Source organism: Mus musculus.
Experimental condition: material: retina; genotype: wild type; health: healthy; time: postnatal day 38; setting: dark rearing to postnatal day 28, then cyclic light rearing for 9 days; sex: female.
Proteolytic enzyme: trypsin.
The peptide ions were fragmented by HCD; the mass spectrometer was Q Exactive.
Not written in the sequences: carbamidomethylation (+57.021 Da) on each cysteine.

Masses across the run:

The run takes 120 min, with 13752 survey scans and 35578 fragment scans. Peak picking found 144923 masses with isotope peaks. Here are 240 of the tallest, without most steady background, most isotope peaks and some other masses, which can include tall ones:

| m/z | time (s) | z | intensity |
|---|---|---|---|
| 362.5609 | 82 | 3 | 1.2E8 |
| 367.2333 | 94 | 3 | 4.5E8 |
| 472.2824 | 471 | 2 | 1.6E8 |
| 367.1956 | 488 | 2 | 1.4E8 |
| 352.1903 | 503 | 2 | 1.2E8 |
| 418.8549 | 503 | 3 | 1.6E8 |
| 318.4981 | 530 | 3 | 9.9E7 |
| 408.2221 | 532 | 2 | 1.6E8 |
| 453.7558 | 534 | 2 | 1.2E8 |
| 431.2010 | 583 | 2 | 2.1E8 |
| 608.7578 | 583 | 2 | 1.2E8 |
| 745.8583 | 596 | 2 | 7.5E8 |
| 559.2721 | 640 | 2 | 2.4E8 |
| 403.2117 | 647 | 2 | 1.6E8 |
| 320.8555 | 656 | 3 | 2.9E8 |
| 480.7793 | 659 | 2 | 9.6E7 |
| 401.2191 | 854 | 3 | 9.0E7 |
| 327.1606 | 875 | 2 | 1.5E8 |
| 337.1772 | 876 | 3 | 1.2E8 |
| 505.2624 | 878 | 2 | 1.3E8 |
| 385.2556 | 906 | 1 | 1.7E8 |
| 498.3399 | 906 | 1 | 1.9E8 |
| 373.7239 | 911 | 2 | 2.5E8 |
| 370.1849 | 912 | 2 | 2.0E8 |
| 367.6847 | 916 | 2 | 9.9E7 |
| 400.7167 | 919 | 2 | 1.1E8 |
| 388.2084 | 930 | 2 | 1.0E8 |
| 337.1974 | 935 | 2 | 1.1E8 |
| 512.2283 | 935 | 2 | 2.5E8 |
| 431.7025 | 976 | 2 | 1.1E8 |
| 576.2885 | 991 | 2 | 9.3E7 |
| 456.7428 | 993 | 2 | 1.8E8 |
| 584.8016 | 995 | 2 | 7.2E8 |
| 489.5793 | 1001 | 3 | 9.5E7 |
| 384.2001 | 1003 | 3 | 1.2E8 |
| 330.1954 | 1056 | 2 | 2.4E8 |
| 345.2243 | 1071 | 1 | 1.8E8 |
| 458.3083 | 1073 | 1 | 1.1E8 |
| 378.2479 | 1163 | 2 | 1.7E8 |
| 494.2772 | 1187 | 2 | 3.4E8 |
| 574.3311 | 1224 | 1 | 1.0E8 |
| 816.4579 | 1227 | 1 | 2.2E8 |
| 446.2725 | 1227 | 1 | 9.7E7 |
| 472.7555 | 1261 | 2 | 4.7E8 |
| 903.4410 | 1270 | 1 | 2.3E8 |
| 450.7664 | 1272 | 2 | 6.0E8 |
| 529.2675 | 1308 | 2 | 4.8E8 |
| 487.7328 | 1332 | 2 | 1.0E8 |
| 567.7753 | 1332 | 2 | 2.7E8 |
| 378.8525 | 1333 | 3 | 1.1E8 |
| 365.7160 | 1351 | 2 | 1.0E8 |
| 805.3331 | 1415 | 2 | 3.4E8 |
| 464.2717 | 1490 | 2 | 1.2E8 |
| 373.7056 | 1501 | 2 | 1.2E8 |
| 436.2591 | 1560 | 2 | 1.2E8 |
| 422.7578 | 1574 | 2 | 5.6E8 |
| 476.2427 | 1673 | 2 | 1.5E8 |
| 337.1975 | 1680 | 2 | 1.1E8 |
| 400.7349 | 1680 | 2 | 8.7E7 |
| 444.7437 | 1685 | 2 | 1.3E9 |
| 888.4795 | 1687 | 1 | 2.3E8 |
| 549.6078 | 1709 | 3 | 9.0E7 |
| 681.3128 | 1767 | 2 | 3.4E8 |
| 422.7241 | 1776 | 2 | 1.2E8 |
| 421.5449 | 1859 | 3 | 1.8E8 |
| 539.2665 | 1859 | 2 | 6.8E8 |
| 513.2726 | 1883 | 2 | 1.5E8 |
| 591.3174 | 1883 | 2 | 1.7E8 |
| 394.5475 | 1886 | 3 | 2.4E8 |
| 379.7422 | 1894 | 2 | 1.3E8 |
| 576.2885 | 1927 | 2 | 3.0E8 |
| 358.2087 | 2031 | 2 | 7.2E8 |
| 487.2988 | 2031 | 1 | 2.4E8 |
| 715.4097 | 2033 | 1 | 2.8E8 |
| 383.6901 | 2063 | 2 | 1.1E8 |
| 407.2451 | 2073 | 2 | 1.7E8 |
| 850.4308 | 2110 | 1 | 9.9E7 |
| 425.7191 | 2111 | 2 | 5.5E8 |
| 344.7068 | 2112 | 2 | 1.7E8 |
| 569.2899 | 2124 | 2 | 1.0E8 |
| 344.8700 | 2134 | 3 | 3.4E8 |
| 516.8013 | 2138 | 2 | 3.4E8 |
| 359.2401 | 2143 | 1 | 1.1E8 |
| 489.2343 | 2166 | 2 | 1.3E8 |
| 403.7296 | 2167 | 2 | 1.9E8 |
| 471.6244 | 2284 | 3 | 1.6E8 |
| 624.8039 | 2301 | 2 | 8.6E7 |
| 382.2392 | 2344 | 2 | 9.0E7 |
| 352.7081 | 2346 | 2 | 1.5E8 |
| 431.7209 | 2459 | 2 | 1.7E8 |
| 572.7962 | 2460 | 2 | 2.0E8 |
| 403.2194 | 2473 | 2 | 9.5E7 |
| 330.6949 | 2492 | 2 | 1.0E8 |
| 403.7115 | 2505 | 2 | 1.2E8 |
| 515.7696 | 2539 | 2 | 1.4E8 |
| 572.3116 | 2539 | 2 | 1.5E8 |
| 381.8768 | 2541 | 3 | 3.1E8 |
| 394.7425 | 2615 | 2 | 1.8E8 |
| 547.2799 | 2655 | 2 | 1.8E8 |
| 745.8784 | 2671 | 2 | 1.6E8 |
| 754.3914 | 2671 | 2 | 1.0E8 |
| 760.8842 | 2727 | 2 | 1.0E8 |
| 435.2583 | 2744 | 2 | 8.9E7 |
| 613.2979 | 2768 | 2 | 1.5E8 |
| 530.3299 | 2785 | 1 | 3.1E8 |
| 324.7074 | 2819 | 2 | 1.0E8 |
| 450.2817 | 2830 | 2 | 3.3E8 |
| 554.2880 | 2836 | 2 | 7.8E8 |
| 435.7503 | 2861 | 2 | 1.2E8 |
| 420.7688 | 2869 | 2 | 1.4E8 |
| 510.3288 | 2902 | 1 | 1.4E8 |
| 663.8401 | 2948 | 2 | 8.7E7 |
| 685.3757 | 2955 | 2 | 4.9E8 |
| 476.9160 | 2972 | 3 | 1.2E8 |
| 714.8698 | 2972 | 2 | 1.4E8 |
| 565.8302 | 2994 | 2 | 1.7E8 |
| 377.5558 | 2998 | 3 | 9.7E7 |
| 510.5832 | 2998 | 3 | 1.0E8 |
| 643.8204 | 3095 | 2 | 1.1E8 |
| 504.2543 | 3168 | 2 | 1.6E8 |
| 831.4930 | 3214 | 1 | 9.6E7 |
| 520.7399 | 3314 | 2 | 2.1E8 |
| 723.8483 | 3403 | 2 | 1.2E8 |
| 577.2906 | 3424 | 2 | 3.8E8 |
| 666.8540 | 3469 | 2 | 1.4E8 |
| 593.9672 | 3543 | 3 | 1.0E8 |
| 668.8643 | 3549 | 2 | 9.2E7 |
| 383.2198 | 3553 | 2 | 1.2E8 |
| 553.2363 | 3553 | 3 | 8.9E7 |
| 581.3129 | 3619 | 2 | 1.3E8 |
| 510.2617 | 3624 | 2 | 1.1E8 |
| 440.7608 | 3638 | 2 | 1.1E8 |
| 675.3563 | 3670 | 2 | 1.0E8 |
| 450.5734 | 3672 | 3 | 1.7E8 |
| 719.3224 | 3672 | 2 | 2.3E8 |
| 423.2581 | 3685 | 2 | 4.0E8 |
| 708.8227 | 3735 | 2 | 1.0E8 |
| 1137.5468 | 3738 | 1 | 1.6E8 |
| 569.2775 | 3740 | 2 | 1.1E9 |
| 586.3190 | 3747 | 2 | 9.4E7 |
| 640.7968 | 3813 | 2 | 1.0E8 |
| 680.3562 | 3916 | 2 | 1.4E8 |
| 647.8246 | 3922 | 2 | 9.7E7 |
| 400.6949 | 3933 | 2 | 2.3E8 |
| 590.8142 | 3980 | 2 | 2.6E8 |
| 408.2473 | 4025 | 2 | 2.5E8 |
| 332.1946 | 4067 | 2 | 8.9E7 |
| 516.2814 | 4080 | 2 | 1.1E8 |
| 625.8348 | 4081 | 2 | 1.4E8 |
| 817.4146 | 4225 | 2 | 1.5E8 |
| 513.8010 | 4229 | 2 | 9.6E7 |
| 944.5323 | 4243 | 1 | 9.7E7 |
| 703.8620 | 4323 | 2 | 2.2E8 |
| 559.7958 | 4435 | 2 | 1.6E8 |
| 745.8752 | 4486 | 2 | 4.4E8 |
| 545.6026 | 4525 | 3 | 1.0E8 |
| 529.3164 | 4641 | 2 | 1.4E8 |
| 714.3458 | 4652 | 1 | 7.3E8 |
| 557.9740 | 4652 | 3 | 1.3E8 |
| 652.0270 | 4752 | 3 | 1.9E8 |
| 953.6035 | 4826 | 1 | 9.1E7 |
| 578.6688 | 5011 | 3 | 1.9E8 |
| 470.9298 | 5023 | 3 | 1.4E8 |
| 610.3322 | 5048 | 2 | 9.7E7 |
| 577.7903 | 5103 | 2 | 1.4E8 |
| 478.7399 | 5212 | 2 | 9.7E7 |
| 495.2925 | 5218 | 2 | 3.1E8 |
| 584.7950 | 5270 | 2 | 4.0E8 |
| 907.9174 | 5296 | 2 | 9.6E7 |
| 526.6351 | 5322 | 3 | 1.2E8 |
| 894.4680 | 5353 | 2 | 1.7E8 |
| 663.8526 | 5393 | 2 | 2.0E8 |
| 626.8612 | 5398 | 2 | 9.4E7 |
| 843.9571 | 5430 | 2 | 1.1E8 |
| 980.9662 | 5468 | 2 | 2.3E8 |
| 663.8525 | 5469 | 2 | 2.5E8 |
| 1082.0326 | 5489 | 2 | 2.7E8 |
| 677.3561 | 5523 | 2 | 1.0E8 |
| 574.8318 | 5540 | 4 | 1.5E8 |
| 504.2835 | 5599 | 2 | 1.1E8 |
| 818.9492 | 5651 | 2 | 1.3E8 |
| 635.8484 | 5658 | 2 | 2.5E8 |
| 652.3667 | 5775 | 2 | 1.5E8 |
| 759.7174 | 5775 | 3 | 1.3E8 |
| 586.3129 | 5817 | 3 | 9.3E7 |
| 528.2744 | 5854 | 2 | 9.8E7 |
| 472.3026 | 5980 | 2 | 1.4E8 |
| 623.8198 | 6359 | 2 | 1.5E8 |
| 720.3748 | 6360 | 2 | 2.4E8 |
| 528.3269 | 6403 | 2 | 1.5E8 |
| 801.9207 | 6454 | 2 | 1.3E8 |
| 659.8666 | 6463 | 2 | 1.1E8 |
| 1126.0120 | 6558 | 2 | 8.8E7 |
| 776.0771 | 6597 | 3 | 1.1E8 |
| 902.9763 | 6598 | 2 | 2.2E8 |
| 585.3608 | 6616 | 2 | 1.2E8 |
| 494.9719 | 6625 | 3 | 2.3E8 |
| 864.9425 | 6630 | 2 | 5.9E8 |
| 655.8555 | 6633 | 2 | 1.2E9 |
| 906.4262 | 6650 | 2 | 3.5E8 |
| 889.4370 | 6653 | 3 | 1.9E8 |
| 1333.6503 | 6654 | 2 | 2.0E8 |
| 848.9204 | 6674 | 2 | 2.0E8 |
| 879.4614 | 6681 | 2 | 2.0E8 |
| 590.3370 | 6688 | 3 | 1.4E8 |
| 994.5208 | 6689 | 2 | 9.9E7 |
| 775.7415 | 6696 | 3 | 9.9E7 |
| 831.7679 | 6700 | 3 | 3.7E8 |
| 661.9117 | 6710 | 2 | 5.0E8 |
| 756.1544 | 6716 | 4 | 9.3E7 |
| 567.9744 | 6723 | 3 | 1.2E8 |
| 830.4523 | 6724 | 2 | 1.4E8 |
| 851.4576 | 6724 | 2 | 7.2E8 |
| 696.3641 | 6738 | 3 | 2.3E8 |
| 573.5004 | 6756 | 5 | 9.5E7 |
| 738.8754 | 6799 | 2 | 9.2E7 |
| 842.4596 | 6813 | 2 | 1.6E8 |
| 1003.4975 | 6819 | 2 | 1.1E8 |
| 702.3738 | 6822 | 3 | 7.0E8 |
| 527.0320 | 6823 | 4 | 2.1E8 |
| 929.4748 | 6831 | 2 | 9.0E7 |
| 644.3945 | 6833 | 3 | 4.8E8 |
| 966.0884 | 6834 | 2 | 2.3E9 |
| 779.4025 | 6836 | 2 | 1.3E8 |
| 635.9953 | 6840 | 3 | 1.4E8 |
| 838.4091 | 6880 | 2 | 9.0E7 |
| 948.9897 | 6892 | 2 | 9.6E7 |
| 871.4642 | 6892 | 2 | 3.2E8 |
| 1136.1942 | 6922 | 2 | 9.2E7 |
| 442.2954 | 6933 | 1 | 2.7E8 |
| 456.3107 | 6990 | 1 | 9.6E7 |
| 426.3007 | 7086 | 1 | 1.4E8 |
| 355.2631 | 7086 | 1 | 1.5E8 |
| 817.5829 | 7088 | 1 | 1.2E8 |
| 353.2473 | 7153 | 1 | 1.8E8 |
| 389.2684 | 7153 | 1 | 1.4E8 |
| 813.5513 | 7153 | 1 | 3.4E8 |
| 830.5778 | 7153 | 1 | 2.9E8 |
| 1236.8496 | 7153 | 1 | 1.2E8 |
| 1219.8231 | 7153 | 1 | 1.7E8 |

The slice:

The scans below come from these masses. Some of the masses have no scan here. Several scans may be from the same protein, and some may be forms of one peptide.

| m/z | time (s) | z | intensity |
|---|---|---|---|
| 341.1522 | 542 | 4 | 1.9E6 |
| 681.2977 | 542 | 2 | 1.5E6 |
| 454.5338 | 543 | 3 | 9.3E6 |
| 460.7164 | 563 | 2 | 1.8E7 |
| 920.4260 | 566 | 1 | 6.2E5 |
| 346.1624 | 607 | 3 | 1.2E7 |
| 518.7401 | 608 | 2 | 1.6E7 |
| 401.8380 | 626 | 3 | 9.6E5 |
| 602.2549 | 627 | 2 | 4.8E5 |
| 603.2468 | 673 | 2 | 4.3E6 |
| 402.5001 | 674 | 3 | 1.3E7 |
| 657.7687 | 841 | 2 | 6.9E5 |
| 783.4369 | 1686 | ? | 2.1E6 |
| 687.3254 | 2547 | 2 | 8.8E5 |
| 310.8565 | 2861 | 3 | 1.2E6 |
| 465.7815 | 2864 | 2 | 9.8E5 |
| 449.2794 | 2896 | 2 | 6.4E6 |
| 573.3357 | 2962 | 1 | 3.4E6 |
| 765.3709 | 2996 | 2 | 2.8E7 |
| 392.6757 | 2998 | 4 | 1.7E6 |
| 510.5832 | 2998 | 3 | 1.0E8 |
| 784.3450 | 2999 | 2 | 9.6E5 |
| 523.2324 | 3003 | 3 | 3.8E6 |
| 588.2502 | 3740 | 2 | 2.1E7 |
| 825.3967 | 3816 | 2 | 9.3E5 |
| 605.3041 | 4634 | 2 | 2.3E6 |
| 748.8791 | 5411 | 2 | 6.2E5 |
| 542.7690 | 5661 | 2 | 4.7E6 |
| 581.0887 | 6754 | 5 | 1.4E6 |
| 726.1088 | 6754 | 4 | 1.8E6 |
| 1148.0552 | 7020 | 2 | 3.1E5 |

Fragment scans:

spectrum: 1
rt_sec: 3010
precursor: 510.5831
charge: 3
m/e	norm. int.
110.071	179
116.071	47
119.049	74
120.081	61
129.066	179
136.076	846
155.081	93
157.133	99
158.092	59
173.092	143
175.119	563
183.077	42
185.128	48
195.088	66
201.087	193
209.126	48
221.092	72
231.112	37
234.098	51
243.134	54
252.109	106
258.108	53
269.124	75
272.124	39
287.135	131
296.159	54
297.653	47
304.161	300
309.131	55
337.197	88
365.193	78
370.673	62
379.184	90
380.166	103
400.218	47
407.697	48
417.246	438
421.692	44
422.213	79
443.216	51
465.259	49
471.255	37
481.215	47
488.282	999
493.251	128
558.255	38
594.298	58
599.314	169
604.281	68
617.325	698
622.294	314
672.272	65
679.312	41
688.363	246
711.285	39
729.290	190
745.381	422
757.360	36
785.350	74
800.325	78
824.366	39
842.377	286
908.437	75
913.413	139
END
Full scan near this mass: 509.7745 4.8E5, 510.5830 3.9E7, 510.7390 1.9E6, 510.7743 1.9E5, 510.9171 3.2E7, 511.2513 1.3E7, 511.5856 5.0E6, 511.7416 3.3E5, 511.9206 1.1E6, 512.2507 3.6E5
Proposed sequence: IGGHGAEYGAEALER
Estimated probability: 98%
From: Hemoglobin subunit alpha (Hba, P01942) (or a close relative)
Ion assignments: imm H 110.07, int. GA 129.07, imm Y 136.08, int. AL-CO 157.13, y1-NH3 158.09, int. AE-CO 173.09, y1 175.12, int. AE-H2O 183.08, int. AL 185.13, int. GH 195.09, int. AE 201.09, y3++ 209.13, int. YG 221.09, int. LE 243.13, int. GGH 252.11, int. GAE 258.11, int. AEA 272.12, y2-NH3 287.14, y2 304.16, int. GGHG 309.13, a4 337.20, b4 365.19, y3-NH3 400.22, y3 417.25, b9++ 421.69, b5 422.21, int. EALE 443.22, a6 465.26, y4-NH3 471.26, y4 488.28, b6 493.25, a7 594.30, y5-H2O 599.31, b7-H2O 604.28, y5 617.33, b7 622.29, y6 688.36, y7 745.38, a8 757.36, b8 785.35, b9-H2O 824.37, b9 842.38, y8 908.44, b10 913.41

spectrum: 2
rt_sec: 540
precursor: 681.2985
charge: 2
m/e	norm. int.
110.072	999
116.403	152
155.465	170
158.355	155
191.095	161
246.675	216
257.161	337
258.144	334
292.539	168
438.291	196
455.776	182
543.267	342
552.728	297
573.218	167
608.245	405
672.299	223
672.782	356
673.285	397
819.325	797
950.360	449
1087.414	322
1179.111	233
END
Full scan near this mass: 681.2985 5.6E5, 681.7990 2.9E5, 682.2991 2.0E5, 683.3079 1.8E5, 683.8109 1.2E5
Proposed sequence: RQCMQDMHQK
Estimated probability: 90%
From: Phosducin (Pdc, Q9QW08)
Ion assignments: imm H 110.07, y2-H2O 257.16, y2-NH3 258.14, y4 543.27, b9++ 608.25, prec-H2O++ 672.30, prec-NH3++ 672.78, prec-NH3++ isotope 673.29, b6 819.33, b7 950.36, b8 1087.41

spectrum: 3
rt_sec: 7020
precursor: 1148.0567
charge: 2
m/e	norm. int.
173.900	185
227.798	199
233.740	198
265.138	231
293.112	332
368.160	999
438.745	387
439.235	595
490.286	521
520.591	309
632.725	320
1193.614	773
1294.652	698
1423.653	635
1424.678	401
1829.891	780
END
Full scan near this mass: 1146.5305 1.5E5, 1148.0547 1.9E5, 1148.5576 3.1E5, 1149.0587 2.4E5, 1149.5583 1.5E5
Proposed sequence: YGFVYELETGEQFLETIEK
Estimated probability: 60%
Competing matches: other (40%)
From: Phosducin (Pdc, Q9QW08), if the peptide is right
Ion assignments: b3 368.16, y4 490.29, y10 1193.61, y11 1294.65

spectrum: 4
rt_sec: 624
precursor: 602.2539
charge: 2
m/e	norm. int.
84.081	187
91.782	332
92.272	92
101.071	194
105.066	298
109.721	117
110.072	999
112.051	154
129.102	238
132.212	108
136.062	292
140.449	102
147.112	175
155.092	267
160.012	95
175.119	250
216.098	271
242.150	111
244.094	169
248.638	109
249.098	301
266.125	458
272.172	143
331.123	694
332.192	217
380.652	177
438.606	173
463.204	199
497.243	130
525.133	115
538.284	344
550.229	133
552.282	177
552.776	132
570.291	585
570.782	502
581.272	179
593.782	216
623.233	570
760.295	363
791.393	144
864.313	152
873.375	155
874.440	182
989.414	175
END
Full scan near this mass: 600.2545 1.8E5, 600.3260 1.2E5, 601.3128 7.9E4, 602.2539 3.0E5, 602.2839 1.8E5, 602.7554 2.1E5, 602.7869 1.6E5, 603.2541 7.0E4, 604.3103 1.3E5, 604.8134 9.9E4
Proposed sequence: SQDLHCGACR
Estimated probability: 99%
From: Protein canopy homolog 2 (Cnpy2, Q9QXT0)
Ion assignments: imm Q 101.07, imm H 110.07, y1 175.12, b2 216.10, b3 331.12, y6++ 380.65, y4 463.20, y9-NH3++ 550.23, b5 581.27, y5 623.23, y6 760.30, y7 873.38

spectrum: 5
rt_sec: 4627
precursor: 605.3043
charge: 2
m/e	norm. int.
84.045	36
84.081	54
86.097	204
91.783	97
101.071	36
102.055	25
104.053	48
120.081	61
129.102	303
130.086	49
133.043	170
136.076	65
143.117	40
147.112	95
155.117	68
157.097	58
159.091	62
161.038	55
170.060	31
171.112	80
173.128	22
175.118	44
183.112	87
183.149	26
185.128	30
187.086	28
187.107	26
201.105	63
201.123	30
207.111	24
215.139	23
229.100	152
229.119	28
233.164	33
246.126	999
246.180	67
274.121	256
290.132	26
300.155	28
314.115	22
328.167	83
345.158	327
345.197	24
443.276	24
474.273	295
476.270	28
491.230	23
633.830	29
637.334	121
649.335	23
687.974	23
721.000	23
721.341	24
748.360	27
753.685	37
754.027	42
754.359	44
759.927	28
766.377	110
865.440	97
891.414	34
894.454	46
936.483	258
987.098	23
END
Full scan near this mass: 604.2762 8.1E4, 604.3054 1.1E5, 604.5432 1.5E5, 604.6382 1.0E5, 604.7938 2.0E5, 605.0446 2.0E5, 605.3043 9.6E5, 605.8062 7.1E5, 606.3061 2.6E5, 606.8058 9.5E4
Proposed sequence: CLAVEYPMVK
Estimated probability: 99%
From: Phosducin (Pdc, Q9QW08)
Ion assignments: imm E-H2O 84.05, imm K-NH3 84.08, imm L/I 86.10, imm E 102.06, imm M 104.05, y1-H2O 129.10, y1-NH3 130.09, a1 133.04, imm Y 136.08, int. AV-CO 143.12, y1 147.11, int. AV 171.11, int. LA 185.13, int. PM-CO 201.11, int. VE-CO 201.12, int. PM 229.10, int. VE 229.12, a2 246.13, y2 246.18, b2 274.12, int. AVE 300.16, int. PMV 328.17, b3 345.16, y4 474.27, int. YPMV 491.23, y5 637.33, y6-H2O 748.36, y6 766.38, y7 865.44, y8 936.48

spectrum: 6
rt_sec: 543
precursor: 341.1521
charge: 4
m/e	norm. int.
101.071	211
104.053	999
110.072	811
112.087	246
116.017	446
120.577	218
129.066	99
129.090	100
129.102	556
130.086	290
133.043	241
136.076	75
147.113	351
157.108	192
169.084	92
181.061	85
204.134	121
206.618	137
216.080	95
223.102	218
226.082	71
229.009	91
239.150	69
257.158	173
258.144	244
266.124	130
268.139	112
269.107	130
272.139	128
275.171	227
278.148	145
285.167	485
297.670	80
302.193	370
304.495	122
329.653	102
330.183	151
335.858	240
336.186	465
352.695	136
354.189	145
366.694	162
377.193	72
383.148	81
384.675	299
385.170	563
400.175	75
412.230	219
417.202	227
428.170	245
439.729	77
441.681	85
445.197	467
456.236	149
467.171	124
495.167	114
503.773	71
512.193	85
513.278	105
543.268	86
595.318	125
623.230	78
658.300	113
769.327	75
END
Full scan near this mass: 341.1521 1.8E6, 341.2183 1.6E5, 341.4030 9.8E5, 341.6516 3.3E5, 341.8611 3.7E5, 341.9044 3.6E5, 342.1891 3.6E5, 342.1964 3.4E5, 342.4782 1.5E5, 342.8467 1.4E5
Proposed sequence: RQCMQDMHQK
Estimated probability: 99%
From: Phosducin (Pdc, Q9QW08)
Ion assignments: imm Q 101.07, imm M 104.05, imm H 110.07, imm R-NH3 112.09, y1-H2O 129.10, y1-NH3 130.09, imm C(cam) 133.04, y1 147.11, y3++ 206.62, b3++ 223.10, y2-H2O 257.16, y2-NH3 258.14, int. HQ 266.12, b2-NH3 268.14, int. MH 269.11, y4++ 272.14, y2 275.17, b2 285.17, y5++ 329.65, y6-H2O++ 384.68, y6-NH3++ 385.17, y3 412.23, a3 417.20, b3-NH3 428.17, b3 445.20, b7-NH3++ 467.17, int. QDMH 512.19, y4 543.27, y5 658.30, y6-NH3 769.33

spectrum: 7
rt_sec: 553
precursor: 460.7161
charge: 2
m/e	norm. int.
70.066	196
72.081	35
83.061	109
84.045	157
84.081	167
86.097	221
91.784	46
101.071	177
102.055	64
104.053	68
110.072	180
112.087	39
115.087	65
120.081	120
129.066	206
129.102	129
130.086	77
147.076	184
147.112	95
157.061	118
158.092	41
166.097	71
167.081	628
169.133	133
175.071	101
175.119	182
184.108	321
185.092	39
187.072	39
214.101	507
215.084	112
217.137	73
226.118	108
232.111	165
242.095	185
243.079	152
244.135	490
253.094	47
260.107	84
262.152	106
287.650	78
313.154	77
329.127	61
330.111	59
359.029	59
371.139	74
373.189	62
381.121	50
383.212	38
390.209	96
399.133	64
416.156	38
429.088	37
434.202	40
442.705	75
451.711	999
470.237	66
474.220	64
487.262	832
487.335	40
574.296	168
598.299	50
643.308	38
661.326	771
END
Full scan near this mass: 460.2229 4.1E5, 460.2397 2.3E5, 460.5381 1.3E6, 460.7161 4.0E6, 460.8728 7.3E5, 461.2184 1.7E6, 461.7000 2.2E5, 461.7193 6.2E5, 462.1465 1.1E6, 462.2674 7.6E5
Proposed sequence: QMSSPQSR
Estimated probability: 99%
From: Phosducin (Pdc, Q9QW08)
Ion assignments: imm P 70.07, imm Q-NH3 84.05, a1 101.07, imm M 104.05, imm R-NH3 112.09, int. SS-CO 147.08, int. SS-H2O 157.06, y1-NH3 158.09, int. SP-H2O 167.08, int. SS 175.07, y1 175.12, int. SP 185.09, int. PQ 226.12, a2 232.11, b2-H2O 242.10, b2-NH3 243.08, y4++ 244.14, b2 260.11, y2 262.15, y5++ 287.65, b3-H2O 329.13, b3-NH3 330.11, y3 390.21, b4-H2O 416.16, prec-H2O++ 451.71, y4-NH3 470.24, y4 487.26, y5 574.30, y6 661.33

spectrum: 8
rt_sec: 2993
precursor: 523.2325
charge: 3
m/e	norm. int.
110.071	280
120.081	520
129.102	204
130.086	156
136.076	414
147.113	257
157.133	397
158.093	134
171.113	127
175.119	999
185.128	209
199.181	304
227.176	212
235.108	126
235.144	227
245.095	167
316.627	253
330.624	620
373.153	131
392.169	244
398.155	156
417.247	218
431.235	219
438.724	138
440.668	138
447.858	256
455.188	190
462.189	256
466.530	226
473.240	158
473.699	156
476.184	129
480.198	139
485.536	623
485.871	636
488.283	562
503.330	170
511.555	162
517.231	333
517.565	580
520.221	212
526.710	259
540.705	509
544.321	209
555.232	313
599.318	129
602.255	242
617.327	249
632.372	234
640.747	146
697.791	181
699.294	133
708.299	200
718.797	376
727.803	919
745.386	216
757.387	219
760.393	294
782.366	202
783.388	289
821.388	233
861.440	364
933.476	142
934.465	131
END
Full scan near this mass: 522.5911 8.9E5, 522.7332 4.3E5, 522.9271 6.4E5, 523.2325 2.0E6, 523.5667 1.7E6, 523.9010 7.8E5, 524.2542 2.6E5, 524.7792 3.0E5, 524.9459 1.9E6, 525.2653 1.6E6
Against scan 1, this peptide measures about 37.95 Da heavier. Shared peaks include that scan's y1, y3, y4, y5 and y7. Moved by the same mass, divided by the ion's charge: that scan's b9++ to 440.67.
Proposed sequence: IGGHGAEYGAEALER with a calcium ion in place of two protons (+37.947 Da) (unlocalised)
Estimated probability: 90%
From: Hemoglobin subunit alpha (Hba, P01942) (or a close relative)
Ion assignments: imm H 110.07, imm Y 136.08, int. AL-CO 157.13, y1-NH3 158.09, b2 171.11, y1 175.12, int. AL 185.13, b7++ 330.62, y3 417.25, b9++ 440.67, y13+++ 466.53, b10++ 476.18, y14+++ 485.54, y14+++ isotope 485.87, y4 488.28, prec-H2O+++ 517.23, prec-H2O+++ isotope 517.57, b11++ 540.71, y5-H2O 599.32, y11++ 602.26, y5 617.33, y13++ 699.29, y14-H2O++ 718.80, y14++ 727.80, y7 745.39

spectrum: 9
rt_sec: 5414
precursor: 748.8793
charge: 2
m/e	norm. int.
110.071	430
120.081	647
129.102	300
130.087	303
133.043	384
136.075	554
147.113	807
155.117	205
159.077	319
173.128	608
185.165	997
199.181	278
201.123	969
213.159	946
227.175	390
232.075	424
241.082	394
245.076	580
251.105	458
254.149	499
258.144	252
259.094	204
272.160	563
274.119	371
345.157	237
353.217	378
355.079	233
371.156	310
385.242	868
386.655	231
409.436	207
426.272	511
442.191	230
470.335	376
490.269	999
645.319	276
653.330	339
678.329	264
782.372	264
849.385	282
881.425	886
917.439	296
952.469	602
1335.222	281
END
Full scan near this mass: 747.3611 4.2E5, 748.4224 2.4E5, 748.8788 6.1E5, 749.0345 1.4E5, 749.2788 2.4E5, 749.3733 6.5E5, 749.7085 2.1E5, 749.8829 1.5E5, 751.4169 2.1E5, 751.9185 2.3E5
Proposed sequence: SLACLAVEYPM(+15.99)VK
Estimated probability: 70%
Competing matches: SLACLAVEYP(+15.99)MVK (25%)
These differ only in where the modification sits.
From: Phosducin (Pdc, Q9QW08)
Ion assignments, assuming the first: y1-H2O 129.10, y1-NH3 130.09, imm C(cam) 133.04, imm Y 136.08, y1 147.11, a2 173.13, b2 201.12, b3-H2O 254.15, b3 272.16, int. LAC 345.16, y4-CH4SO 426.27, y4 490.27, y5 653.33, y6 782.37, y8 952.47

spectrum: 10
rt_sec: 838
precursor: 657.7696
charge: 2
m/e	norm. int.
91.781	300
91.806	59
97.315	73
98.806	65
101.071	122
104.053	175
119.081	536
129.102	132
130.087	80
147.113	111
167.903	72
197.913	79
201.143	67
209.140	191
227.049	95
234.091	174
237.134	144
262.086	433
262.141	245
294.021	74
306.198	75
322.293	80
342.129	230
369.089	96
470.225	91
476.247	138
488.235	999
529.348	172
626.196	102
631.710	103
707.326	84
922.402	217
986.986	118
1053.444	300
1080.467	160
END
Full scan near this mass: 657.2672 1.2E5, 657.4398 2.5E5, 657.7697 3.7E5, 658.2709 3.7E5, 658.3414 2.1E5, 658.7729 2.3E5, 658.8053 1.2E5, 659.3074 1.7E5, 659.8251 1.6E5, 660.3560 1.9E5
Proposed sequence: TCMSEETSNQK
Estimated probability: 90%
From: Vascular endothelial zinc finger 1 (Vezf1, Q9Z162)
Ion assignments: imm Q 101.07, imm M 104.05, y1-H2O 129.10, y1-NH3 130.09, y1 147.11, a2 234.09, b2 262.09, y4 476.25, y8 922.40, y9 1053.44

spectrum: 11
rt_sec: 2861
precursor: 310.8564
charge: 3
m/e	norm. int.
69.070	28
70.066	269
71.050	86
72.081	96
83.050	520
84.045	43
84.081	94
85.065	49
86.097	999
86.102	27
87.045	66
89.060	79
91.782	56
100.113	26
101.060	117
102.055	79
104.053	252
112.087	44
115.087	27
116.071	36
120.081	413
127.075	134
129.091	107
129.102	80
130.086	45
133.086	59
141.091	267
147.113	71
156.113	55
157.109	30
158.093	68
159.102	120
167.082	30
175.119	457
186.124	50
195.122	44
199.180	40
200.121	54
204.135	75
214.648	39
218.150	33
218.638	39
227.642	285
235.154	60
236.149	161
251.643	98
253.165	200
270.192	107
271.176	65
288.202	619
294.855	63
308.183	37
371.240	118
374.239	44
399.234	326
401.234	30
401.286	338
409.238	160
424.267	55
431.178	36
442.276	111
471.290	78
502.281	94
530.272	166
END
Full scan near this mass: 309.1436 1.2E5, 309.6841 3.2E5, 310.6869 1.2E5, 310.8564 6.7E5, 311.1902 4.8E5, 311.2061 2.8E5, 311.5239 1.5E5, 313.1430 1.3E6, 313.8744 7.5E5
Proposed sequence: LREMLIR
Estimated probability: 99%
From: Septin-11 (Septin11, Q8C1B7) (or a close relative)
Ion assignments: imm E-H2O 84.05, imm L/I 86.10, imm E 102.06, imm M 104.05, imm R-NH3 112.09, y1-H2O 157.11, y1-NH3 158.09, y1 175.12, b3++ 200.12, b2-NH3 253.17, b2 270.19, y2-NH3 271.18, y2 288.20, a3 371.24, b3 399.23, y3 401.29, y6++ 409.24, a4 502.28, b4 530.27

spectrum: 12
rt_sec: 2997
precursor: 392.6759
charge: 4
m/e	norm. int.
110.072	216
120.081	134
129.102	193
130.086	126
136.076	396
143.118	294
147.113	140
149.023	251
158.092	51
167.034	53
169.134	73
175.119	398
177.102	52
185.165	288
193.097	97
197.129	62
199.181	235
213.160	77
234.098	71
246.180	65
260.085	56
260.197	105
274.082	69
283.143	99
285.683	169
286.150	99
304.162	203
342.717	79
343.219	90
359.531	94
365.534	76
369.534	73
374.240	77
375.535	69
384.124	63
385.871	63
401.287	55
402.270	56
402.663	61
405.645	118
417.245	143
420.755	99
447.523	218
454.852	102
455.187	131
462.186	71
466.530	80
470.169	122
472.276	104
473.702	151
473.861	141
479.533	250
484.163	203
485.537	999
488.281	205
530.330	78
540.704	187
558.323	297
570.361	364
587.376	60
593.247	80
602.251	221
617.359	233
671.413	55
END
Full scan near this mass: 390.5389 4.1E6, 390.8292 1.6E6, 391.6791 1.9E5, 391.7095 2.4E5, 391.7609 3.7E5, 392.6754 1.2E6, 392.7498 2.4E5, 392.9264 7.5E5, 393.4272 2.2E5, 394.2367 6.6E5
The same neutral mass as scan 8, in a different charge state and at about the same time. A modification may sit on another residue here, which would move the fragments between the two sites. Shared peaks include that scan's b11++, y1, y3, y4, y11++, y13+++ and y14+++.
Proposed sequence: IGGHGAEYGAEALER + a calcium ion in place of two protons (+37.947 Da) (site open)
Estimated probability: 90%
From: Hemoglobin subunit alpha (Hba, P01942) (or a close relative)
Ion assignments: imm H 110.07, imm Y 136.08, a2 143.12, y1-NH3 158.09, y1 175.12, y2-H2O 286.15, y2 304.16, y3 417.25, y12+++ 447.52, y13+++ 466.53, y8++ 473.70, y14+++ 485.54, y4 488.28, b11++ 540.70, y11-H2O++ 593.25, y11++ 602.25

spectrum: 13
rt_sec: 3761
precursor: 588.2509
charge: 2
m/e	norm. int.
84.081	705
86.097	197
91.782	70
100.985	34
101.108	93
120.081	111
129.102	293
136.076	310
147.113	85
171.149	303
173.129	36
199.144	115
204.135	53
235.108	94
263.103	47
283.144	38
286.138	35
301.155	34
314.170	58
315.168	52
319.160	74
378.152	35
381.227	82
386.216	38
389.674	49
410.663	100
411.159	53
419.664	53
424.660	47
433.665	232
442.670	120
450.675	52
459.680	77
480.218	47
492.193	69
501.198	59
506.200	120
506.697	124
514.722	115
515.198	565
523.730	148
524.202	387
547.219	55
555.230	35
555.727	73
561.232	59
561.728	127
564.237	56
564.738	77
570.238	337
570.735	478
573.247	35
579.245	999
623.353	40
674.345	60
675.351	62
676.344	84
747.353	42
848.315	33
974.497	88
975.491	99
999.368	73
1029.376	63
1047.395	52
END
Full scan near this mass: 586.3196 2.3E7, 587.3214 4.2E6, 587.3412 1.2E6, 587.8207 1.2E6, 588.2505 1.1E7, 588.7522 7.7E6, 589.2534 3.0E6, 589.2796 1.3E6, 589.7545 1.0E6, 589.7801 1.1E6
Proposed sequence: none found

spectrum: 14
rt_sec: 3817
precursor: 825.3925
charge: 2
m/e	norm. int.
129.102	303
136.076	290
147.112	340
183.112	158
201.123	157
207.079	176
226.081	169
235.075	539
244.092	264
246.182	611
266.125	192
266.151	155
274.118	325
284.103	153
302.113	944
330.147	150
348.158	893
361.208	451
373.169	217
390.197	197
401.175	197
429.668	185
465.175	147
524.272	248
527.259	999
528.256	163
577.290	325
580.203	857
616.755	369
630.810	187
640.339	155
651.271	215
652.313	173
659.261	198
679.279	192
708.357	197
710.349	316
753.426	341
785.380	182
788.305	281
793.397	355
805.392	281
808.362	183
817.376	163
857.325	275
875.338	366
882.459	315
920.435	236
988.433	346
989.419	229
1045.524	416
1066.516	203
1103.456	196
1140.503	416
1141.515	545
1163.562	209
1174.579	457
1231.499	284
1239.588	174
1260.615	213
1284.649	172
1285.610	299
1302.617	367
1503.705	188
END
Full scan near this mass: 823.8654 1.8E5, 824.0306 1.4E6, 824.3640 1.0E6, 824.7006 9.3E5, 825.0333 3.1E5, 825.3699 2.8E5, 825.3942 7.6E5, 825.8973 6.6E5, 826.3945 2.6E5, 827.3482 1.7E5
Proposed sequence: M(+15.99)SIQEYELIHQDK
Estimated probability: 99%
From: Phosducin (Pdc, Q9QW08)
Ion assignments: y1-H2O 129.10, imm Y 136.08, y1 147.11, a2 207.08, b2 235.08, b3-H2O 330.15, b3 348.16, y3-NH3 373.17, y3 390.20, y4 527.26, b10++ 630.81, y5 640.34, y11++ 708.36, y6 753.43, prec-CH4SO++ 793.40, y7 882.46, y8 1045.52, y9 1174.58, b10 1260.62, y10-NH3 1285.61, y10 1302.62, b12 1503.71
Likely also present: REDEEESLNEVGYDDIGGCRK/3 at m/z 824.03, with b3 401.18, y5 577.29, b5 659.26, b6 788.31, y7 805.39, b7 875.34, y10 1140.50, b10 1231.50

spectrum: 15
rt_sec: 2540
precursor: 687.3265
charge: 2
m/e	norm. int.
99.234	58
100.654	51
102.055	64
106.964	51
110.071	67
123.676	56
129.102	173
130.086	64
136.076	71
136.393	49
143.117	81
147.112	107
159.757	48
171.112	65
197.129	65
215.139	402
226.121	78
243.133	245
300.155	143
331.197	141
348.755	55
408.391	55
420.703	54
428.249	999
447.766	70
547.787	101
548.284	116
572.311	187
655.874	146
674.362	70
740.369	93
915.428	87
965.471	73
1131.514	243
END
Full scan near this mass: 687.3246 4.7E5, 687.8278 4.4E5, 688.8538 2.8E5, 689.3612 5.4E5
Proposed sequence: LESEDGDSIPPSK
Estimated probability: 90%
From: Phosducin (Pdc, Q9QW08)
Ion assignments: imm E 102.06, y1-H2O 129.10, y1-NH3 130.09, y1 147.11, a2 215.14, b2 243.13, y3 331.20, y4 428.25, y11 1131.51

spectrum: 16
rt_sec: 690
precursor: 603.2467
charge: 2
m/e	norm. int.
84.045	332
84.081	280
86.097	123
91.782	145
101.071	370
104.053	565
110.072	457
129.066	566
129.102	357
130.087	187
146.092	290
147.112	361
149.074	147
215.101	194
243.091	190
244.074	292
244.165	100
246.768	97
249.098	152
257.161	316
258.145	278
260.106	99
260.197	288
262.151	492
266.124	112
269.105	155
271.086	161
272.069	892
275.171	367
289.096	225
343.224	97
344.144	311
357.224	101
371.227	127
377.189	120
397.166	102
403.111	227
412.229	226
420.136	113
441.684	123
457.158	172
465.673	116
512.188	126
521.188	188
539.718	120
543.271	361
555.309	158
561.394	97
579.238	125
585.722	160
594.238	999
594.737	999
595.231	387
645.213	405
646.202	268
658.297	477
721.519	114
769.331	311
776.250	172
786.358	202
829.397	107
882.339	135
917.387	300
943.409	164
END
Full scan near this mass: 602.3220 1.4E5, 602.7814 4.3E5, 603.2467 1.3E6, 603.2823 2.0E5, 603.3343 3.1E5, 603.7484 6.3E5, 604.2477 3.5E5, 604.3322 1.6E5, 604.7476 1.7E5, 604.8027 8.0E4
Against scan 6, the neutral mass is about 156.10 Da lighter. The peaks in common include that scan's y1, y2, y3, y4 and y5. Moved by the same mass: scan 6's b3 to 289.10 (b2 here).
Proposed sequence: QCMQDMHQK
Estimated probability: 99%
From: Phosducin (Pdc, Q9QW08)
Ion assignments: imm Q-NH3 84.05, imm K-NH3 84.08, a1 101.07, imm M 104.05, imm H 110.07, y1-H2O 129.10, y1-NH3 130.09, y1 147.11, y2-H2O 257.16, y2-NH3 258.15, int. MQ 260.11, int. HQ 266.12, int. MH 269.11, b2-H2O 271.09, b2-NH3 272.07, y2 275.17, b2 289.10, int. MHQ 397.17, b3-NH3 403.11, y3 412.23, b3 420.14, b7-H2O++ 457.16, int. QDMH 512.19, b8-H2O++ 521.19, y4 543.27, prec-H2O++ 594.24, prec-NH3++ 594.74, b5-H2O 645.21, b5-NH3 646.20, y5 658.30, y6-NH3 769.33, b6-H2O 776.25, y6 786.36, y7 917.39

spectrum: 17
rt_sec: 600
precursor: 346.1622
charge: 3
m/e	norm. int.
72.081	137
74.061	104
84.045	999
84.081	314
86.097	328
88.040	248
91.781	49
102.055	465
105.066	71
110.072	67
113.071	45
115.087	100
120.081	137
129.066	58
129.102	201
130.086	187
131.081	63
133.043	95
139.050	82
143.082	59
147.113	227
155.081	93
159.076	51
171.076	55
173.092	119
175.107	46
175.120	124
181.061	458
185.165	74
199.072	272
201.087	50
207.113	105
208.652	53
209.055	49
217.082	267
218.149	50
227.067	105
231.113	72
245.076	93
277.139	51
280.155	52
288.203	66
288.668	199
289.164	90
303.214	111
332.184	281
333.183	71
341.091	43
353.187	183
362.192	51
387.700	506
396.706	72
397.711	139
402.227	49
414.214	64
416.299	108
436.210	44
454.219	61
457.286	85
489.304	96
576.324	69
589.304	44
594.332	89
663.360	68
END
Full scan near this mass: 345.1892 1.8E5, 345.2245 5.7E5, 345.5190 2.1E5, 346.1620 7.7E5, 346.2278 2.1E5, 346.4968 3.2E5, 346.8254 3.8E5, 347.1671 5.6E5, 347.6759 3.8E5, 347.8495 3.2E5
Proposed sequence: EDESCLRK
Estimated probability: 99%
From: Phosducin (Pdc, Q9QW08)
Ion assignments: y1++ 74.06, imm E-H2O 84.05, imm K-NH3 84.08, imm L/I 86.10, imm D 88.04, a1 102.06, y1-H2O 129.10, y1-NH3 130.09, imm C(cam) 133.04, y1 147.11, y3++ 208.65, a2 217.08, b2-H2O 227.07, b2 245.08, y4-NH3++ 280.16, y4++ 288.67, y2 303.21, y5++ 332.18, y6-H2O++ 387.70, y6++ 396.71, y3 416.30, y7++ 454.22, y4 576.32, y5 663.36

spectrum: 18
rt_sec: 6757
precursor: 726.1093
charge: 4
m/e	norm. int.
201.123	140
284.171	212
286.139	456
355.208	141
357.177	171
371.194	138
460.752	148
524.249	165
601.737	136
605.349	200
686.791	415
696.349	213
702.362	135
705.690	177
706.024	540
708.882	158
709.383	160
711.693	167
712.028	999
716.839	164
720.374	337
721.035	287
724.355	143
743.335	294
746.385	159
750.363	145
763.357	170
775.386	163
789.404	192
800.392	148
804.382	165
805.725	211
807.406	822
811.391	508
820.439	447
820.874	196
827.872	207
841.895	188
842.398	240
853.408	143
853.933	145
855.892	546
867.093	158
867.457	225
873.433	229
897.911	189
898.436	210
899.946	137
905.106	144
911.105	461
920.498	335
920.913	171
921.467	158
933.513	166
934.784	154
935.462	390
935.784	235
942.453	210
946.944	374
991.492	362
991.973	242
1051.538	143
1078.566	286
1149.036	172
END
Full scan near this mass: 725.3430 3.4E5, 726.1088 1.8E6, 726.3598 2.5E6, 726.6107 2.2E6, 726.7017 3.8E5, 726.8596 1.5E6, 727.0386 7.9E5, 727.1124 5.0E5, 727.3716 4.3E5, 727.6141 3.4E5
Proposed sequence: VADALANAAGHLDDLPGALSALSDLHAHK, carrying a calcium ion in place of two protons (+37.947 Da) at an undetermined site
Estimated probability: 90%
From: a variant or close relative of Hemoglobin subunit alpha (Hba, P01942)
Ion assignments: int. LS 201.12, y2 284.17, b3 286.14, y3 355.21, b4 357.18, int. ADAL 371.19, y8++ 460.75, y5 605.35, b14++ 686.79, y6-H2O 702.36, y14++ 708.88, y14++ isotope 709.38, y6 720.37, b15++ 743.34, y7-H2O 789.40, y7 807.41, y24+++ 811.39, b18++ 855.89, b27+++ 873.43, y27+++ 911.11, y8 920.50, y28+++ 934.78, b20-H2O++ 946.94, b11 991.49, y10 1078.57, b24++ 1149.04

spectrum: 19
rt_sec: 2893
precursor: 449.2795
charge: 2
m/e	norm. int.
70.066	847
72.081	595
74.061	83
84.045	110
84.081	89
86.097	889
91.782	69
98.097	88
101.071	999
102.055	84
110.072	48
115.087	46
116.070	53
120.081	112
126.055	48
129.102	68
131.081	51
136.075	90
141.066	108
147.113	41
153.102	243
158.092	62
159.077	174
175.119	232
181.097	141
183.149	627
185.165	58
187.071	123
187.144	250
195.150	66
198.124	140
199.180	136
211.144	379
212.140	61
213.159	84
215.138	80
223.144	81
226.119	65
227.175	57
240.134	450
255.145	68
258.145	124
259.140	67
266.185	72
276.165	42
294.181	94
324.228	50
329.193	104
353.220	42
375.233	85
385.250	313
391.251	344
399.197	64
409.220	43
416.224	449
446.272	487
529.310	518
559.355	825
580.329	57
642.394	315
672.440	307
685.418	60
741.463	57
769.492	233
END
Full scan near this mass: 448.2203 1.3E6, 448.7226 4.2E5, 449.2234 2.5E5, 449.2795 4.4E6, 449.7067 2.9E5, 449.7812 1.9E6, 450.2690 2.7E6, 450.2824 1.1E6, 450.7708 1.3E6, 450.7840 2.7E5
Proposed sequence: unknown
Part of the spectrum fits: GTVLLSGPR/2 at m/z 450.27, with b2 159.08, y1 175.12, b3 258.15, y3 329.19, y4 416.22, y5 529.31, y6 642.39, y7 741.46

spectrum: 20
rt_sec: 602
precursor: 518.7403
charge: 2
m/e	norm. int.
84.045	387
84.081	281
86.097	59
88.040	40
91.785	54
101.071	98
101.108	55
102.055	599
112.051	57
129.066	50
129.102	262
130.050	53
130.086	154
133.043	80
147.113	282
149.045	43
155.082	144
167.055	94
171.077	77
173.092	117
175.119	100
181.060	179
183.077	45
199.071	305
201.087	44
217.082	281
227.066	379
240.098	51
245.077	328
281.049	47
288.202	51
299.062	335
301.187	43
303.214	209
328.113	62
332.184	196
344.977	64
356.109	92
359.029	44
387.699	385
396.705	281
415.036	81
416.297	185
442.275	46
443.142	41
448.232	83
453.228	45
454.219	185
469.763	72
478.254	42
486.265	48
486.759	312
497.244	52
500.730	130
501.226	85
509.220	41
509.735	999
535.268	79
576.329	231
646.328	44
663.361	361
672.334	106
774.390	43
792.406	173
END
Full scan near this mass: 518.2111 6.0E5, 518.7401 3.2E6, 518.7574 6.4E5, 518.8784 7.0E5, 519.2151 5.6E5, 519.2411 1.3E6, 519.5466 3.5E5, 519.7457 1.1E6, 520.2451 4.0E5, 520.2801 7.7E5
Same neutral mass as scan 17, at another charge and at about the same time. The peaks in common include scan 17's y1, y2, y3, y4, y5, y5++, y6++ and y7++.
Proposed sequence: EDESCLRK
Estimated probability: 99%
From: Phosducin (Pdc, Q9QW08)
Ion assignments: imm E-H2O 84.05, imm K-NH3 84.08, imm L/I 86.10, imm D 88.04, imm K 101.11, a1 102.06, y1-H2O 129.10, y1-NH3 130.09, imm C(cam) 133.04, y1 147.11, a2 217.08, b2-H2O 227.07, b2 245.08, y2 303.21, y5++ 332.18, b3-H2O 356.11, y6-H2O++ 387.70, y6++ 396.71, y3 416.30, b4-H2O 443.14, y7++ 454.22, prec-H2O++ 509.74, y4 576.33, y5-NH3 646.33, y5 663.36, y6-H2O 774.39, y6 792.41

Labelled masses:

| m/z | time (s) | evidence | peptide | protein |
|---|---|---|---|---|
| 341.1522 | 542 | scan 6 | RQCMQDMHQK | Pdc |
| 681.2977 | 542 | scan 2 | RQCMQDMHQK | Pdc |
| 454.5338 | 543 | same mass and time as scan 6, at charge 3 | RQCMQDMHQK | Pdc |
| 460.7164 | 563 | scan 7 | QMSSPQSR | Pdc |
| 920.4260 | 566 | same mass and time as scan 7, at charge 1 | QMSSPQSR | Pdc |
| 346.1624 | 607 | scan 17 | EDESCLRK | Pdc |
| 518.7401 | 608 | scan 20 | EDESCLRK | Pdc |
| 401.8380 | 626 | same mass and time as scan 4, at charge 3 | SQDLHCGACR | Cnpy2 |
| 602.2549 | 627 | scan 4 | SQDLHCGACR | Cnpy2 |
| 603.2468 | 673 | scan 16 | QCMQDMHQK | Pdc |
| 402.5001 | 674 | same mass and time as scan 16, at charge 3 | QCMQDMHQK | Pdc |
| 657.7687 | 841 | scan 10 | TCMSEETSNQK | Vezf1 |
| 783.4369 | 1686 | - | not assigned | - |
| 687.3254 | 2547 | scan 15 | LESEDGDSIPPSK | Pdc |
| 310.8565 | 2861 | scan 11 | LREMLIR | Septin11 (or a close relative) |
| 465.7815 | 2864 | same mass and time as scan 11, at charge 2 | LREMLIR | Septin11 (or a close relative) |
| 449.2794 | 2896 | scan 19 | not assigned | - |
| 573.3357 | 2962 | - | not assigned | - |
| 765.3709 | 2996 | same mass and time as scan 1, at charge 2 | IGGHGAEYGAEALER | Hba (or a close relative) |
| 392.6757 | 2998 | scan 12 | IGGHGAEYGAEALER, carrying a calcium ion in place of two protons (+37.947 Da) at an undetermined site | Hba (or a close relative) |
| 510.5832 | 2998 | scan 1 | IGGHGAEYGAEALER | Hba (or a close relative) |
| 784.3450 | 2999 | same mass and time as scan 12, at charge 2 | IGGHGAEYGAEALER and a calcium ion in place of two protons (+37.947 Da), position not fixed by the fragments | Hba (or a close relative) |
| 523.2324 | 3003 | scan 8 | IGGHGAEYGAEALER with a calcium ion in place of two protons (+37.947 Da); the site is not settled | Hba (or a close relative) |
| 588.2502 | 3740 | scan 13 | not assigned | - |
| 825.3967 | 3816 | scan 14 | M(+15.99)SIQEYELIHQDK | Pdc |
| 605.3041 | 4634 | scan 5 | CLAVEYPMVK | Pdc |
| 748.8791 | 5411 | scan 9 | SLACLAVEYPM(+15.99)VK (site uncertain) | Pdc |
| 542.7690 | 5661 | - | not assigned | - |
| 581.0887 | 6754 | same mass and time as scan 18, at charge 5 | VADALANAAGHLDDLPGALSALSDLHAHK and a calcium ion in place of two protons (+37.947 Da), position not fixed by the fragments | a variant or close relative of Hba |
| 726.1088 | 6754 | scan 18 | VADALANAAGHLDDLPGALSALSDLHAHK plus a calcium ion in place of two protons (+37.947 Da), site not determined | a variant or close relative of Hba |
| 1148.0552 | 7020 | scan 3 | YGFVYELETGEQFLETIEK (uncertain) | Pdc, if the peptide is right |

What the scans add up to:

- Scans 1, 8, 12 and 18: 2 peptides of Hemoglobin subunit alpha (Hba, P01942) or of its close relatives.
- Scans 2, 5, 6, 7, 9, 14, 15, 16, 17 and 20: 8 peptides of Phosducin (Pdc, Q9QW08). These scans cover residues 34-46, 52-59, 70-90, 93-102 and 152-164 of its 244 residues. Scan 3 may belong here too.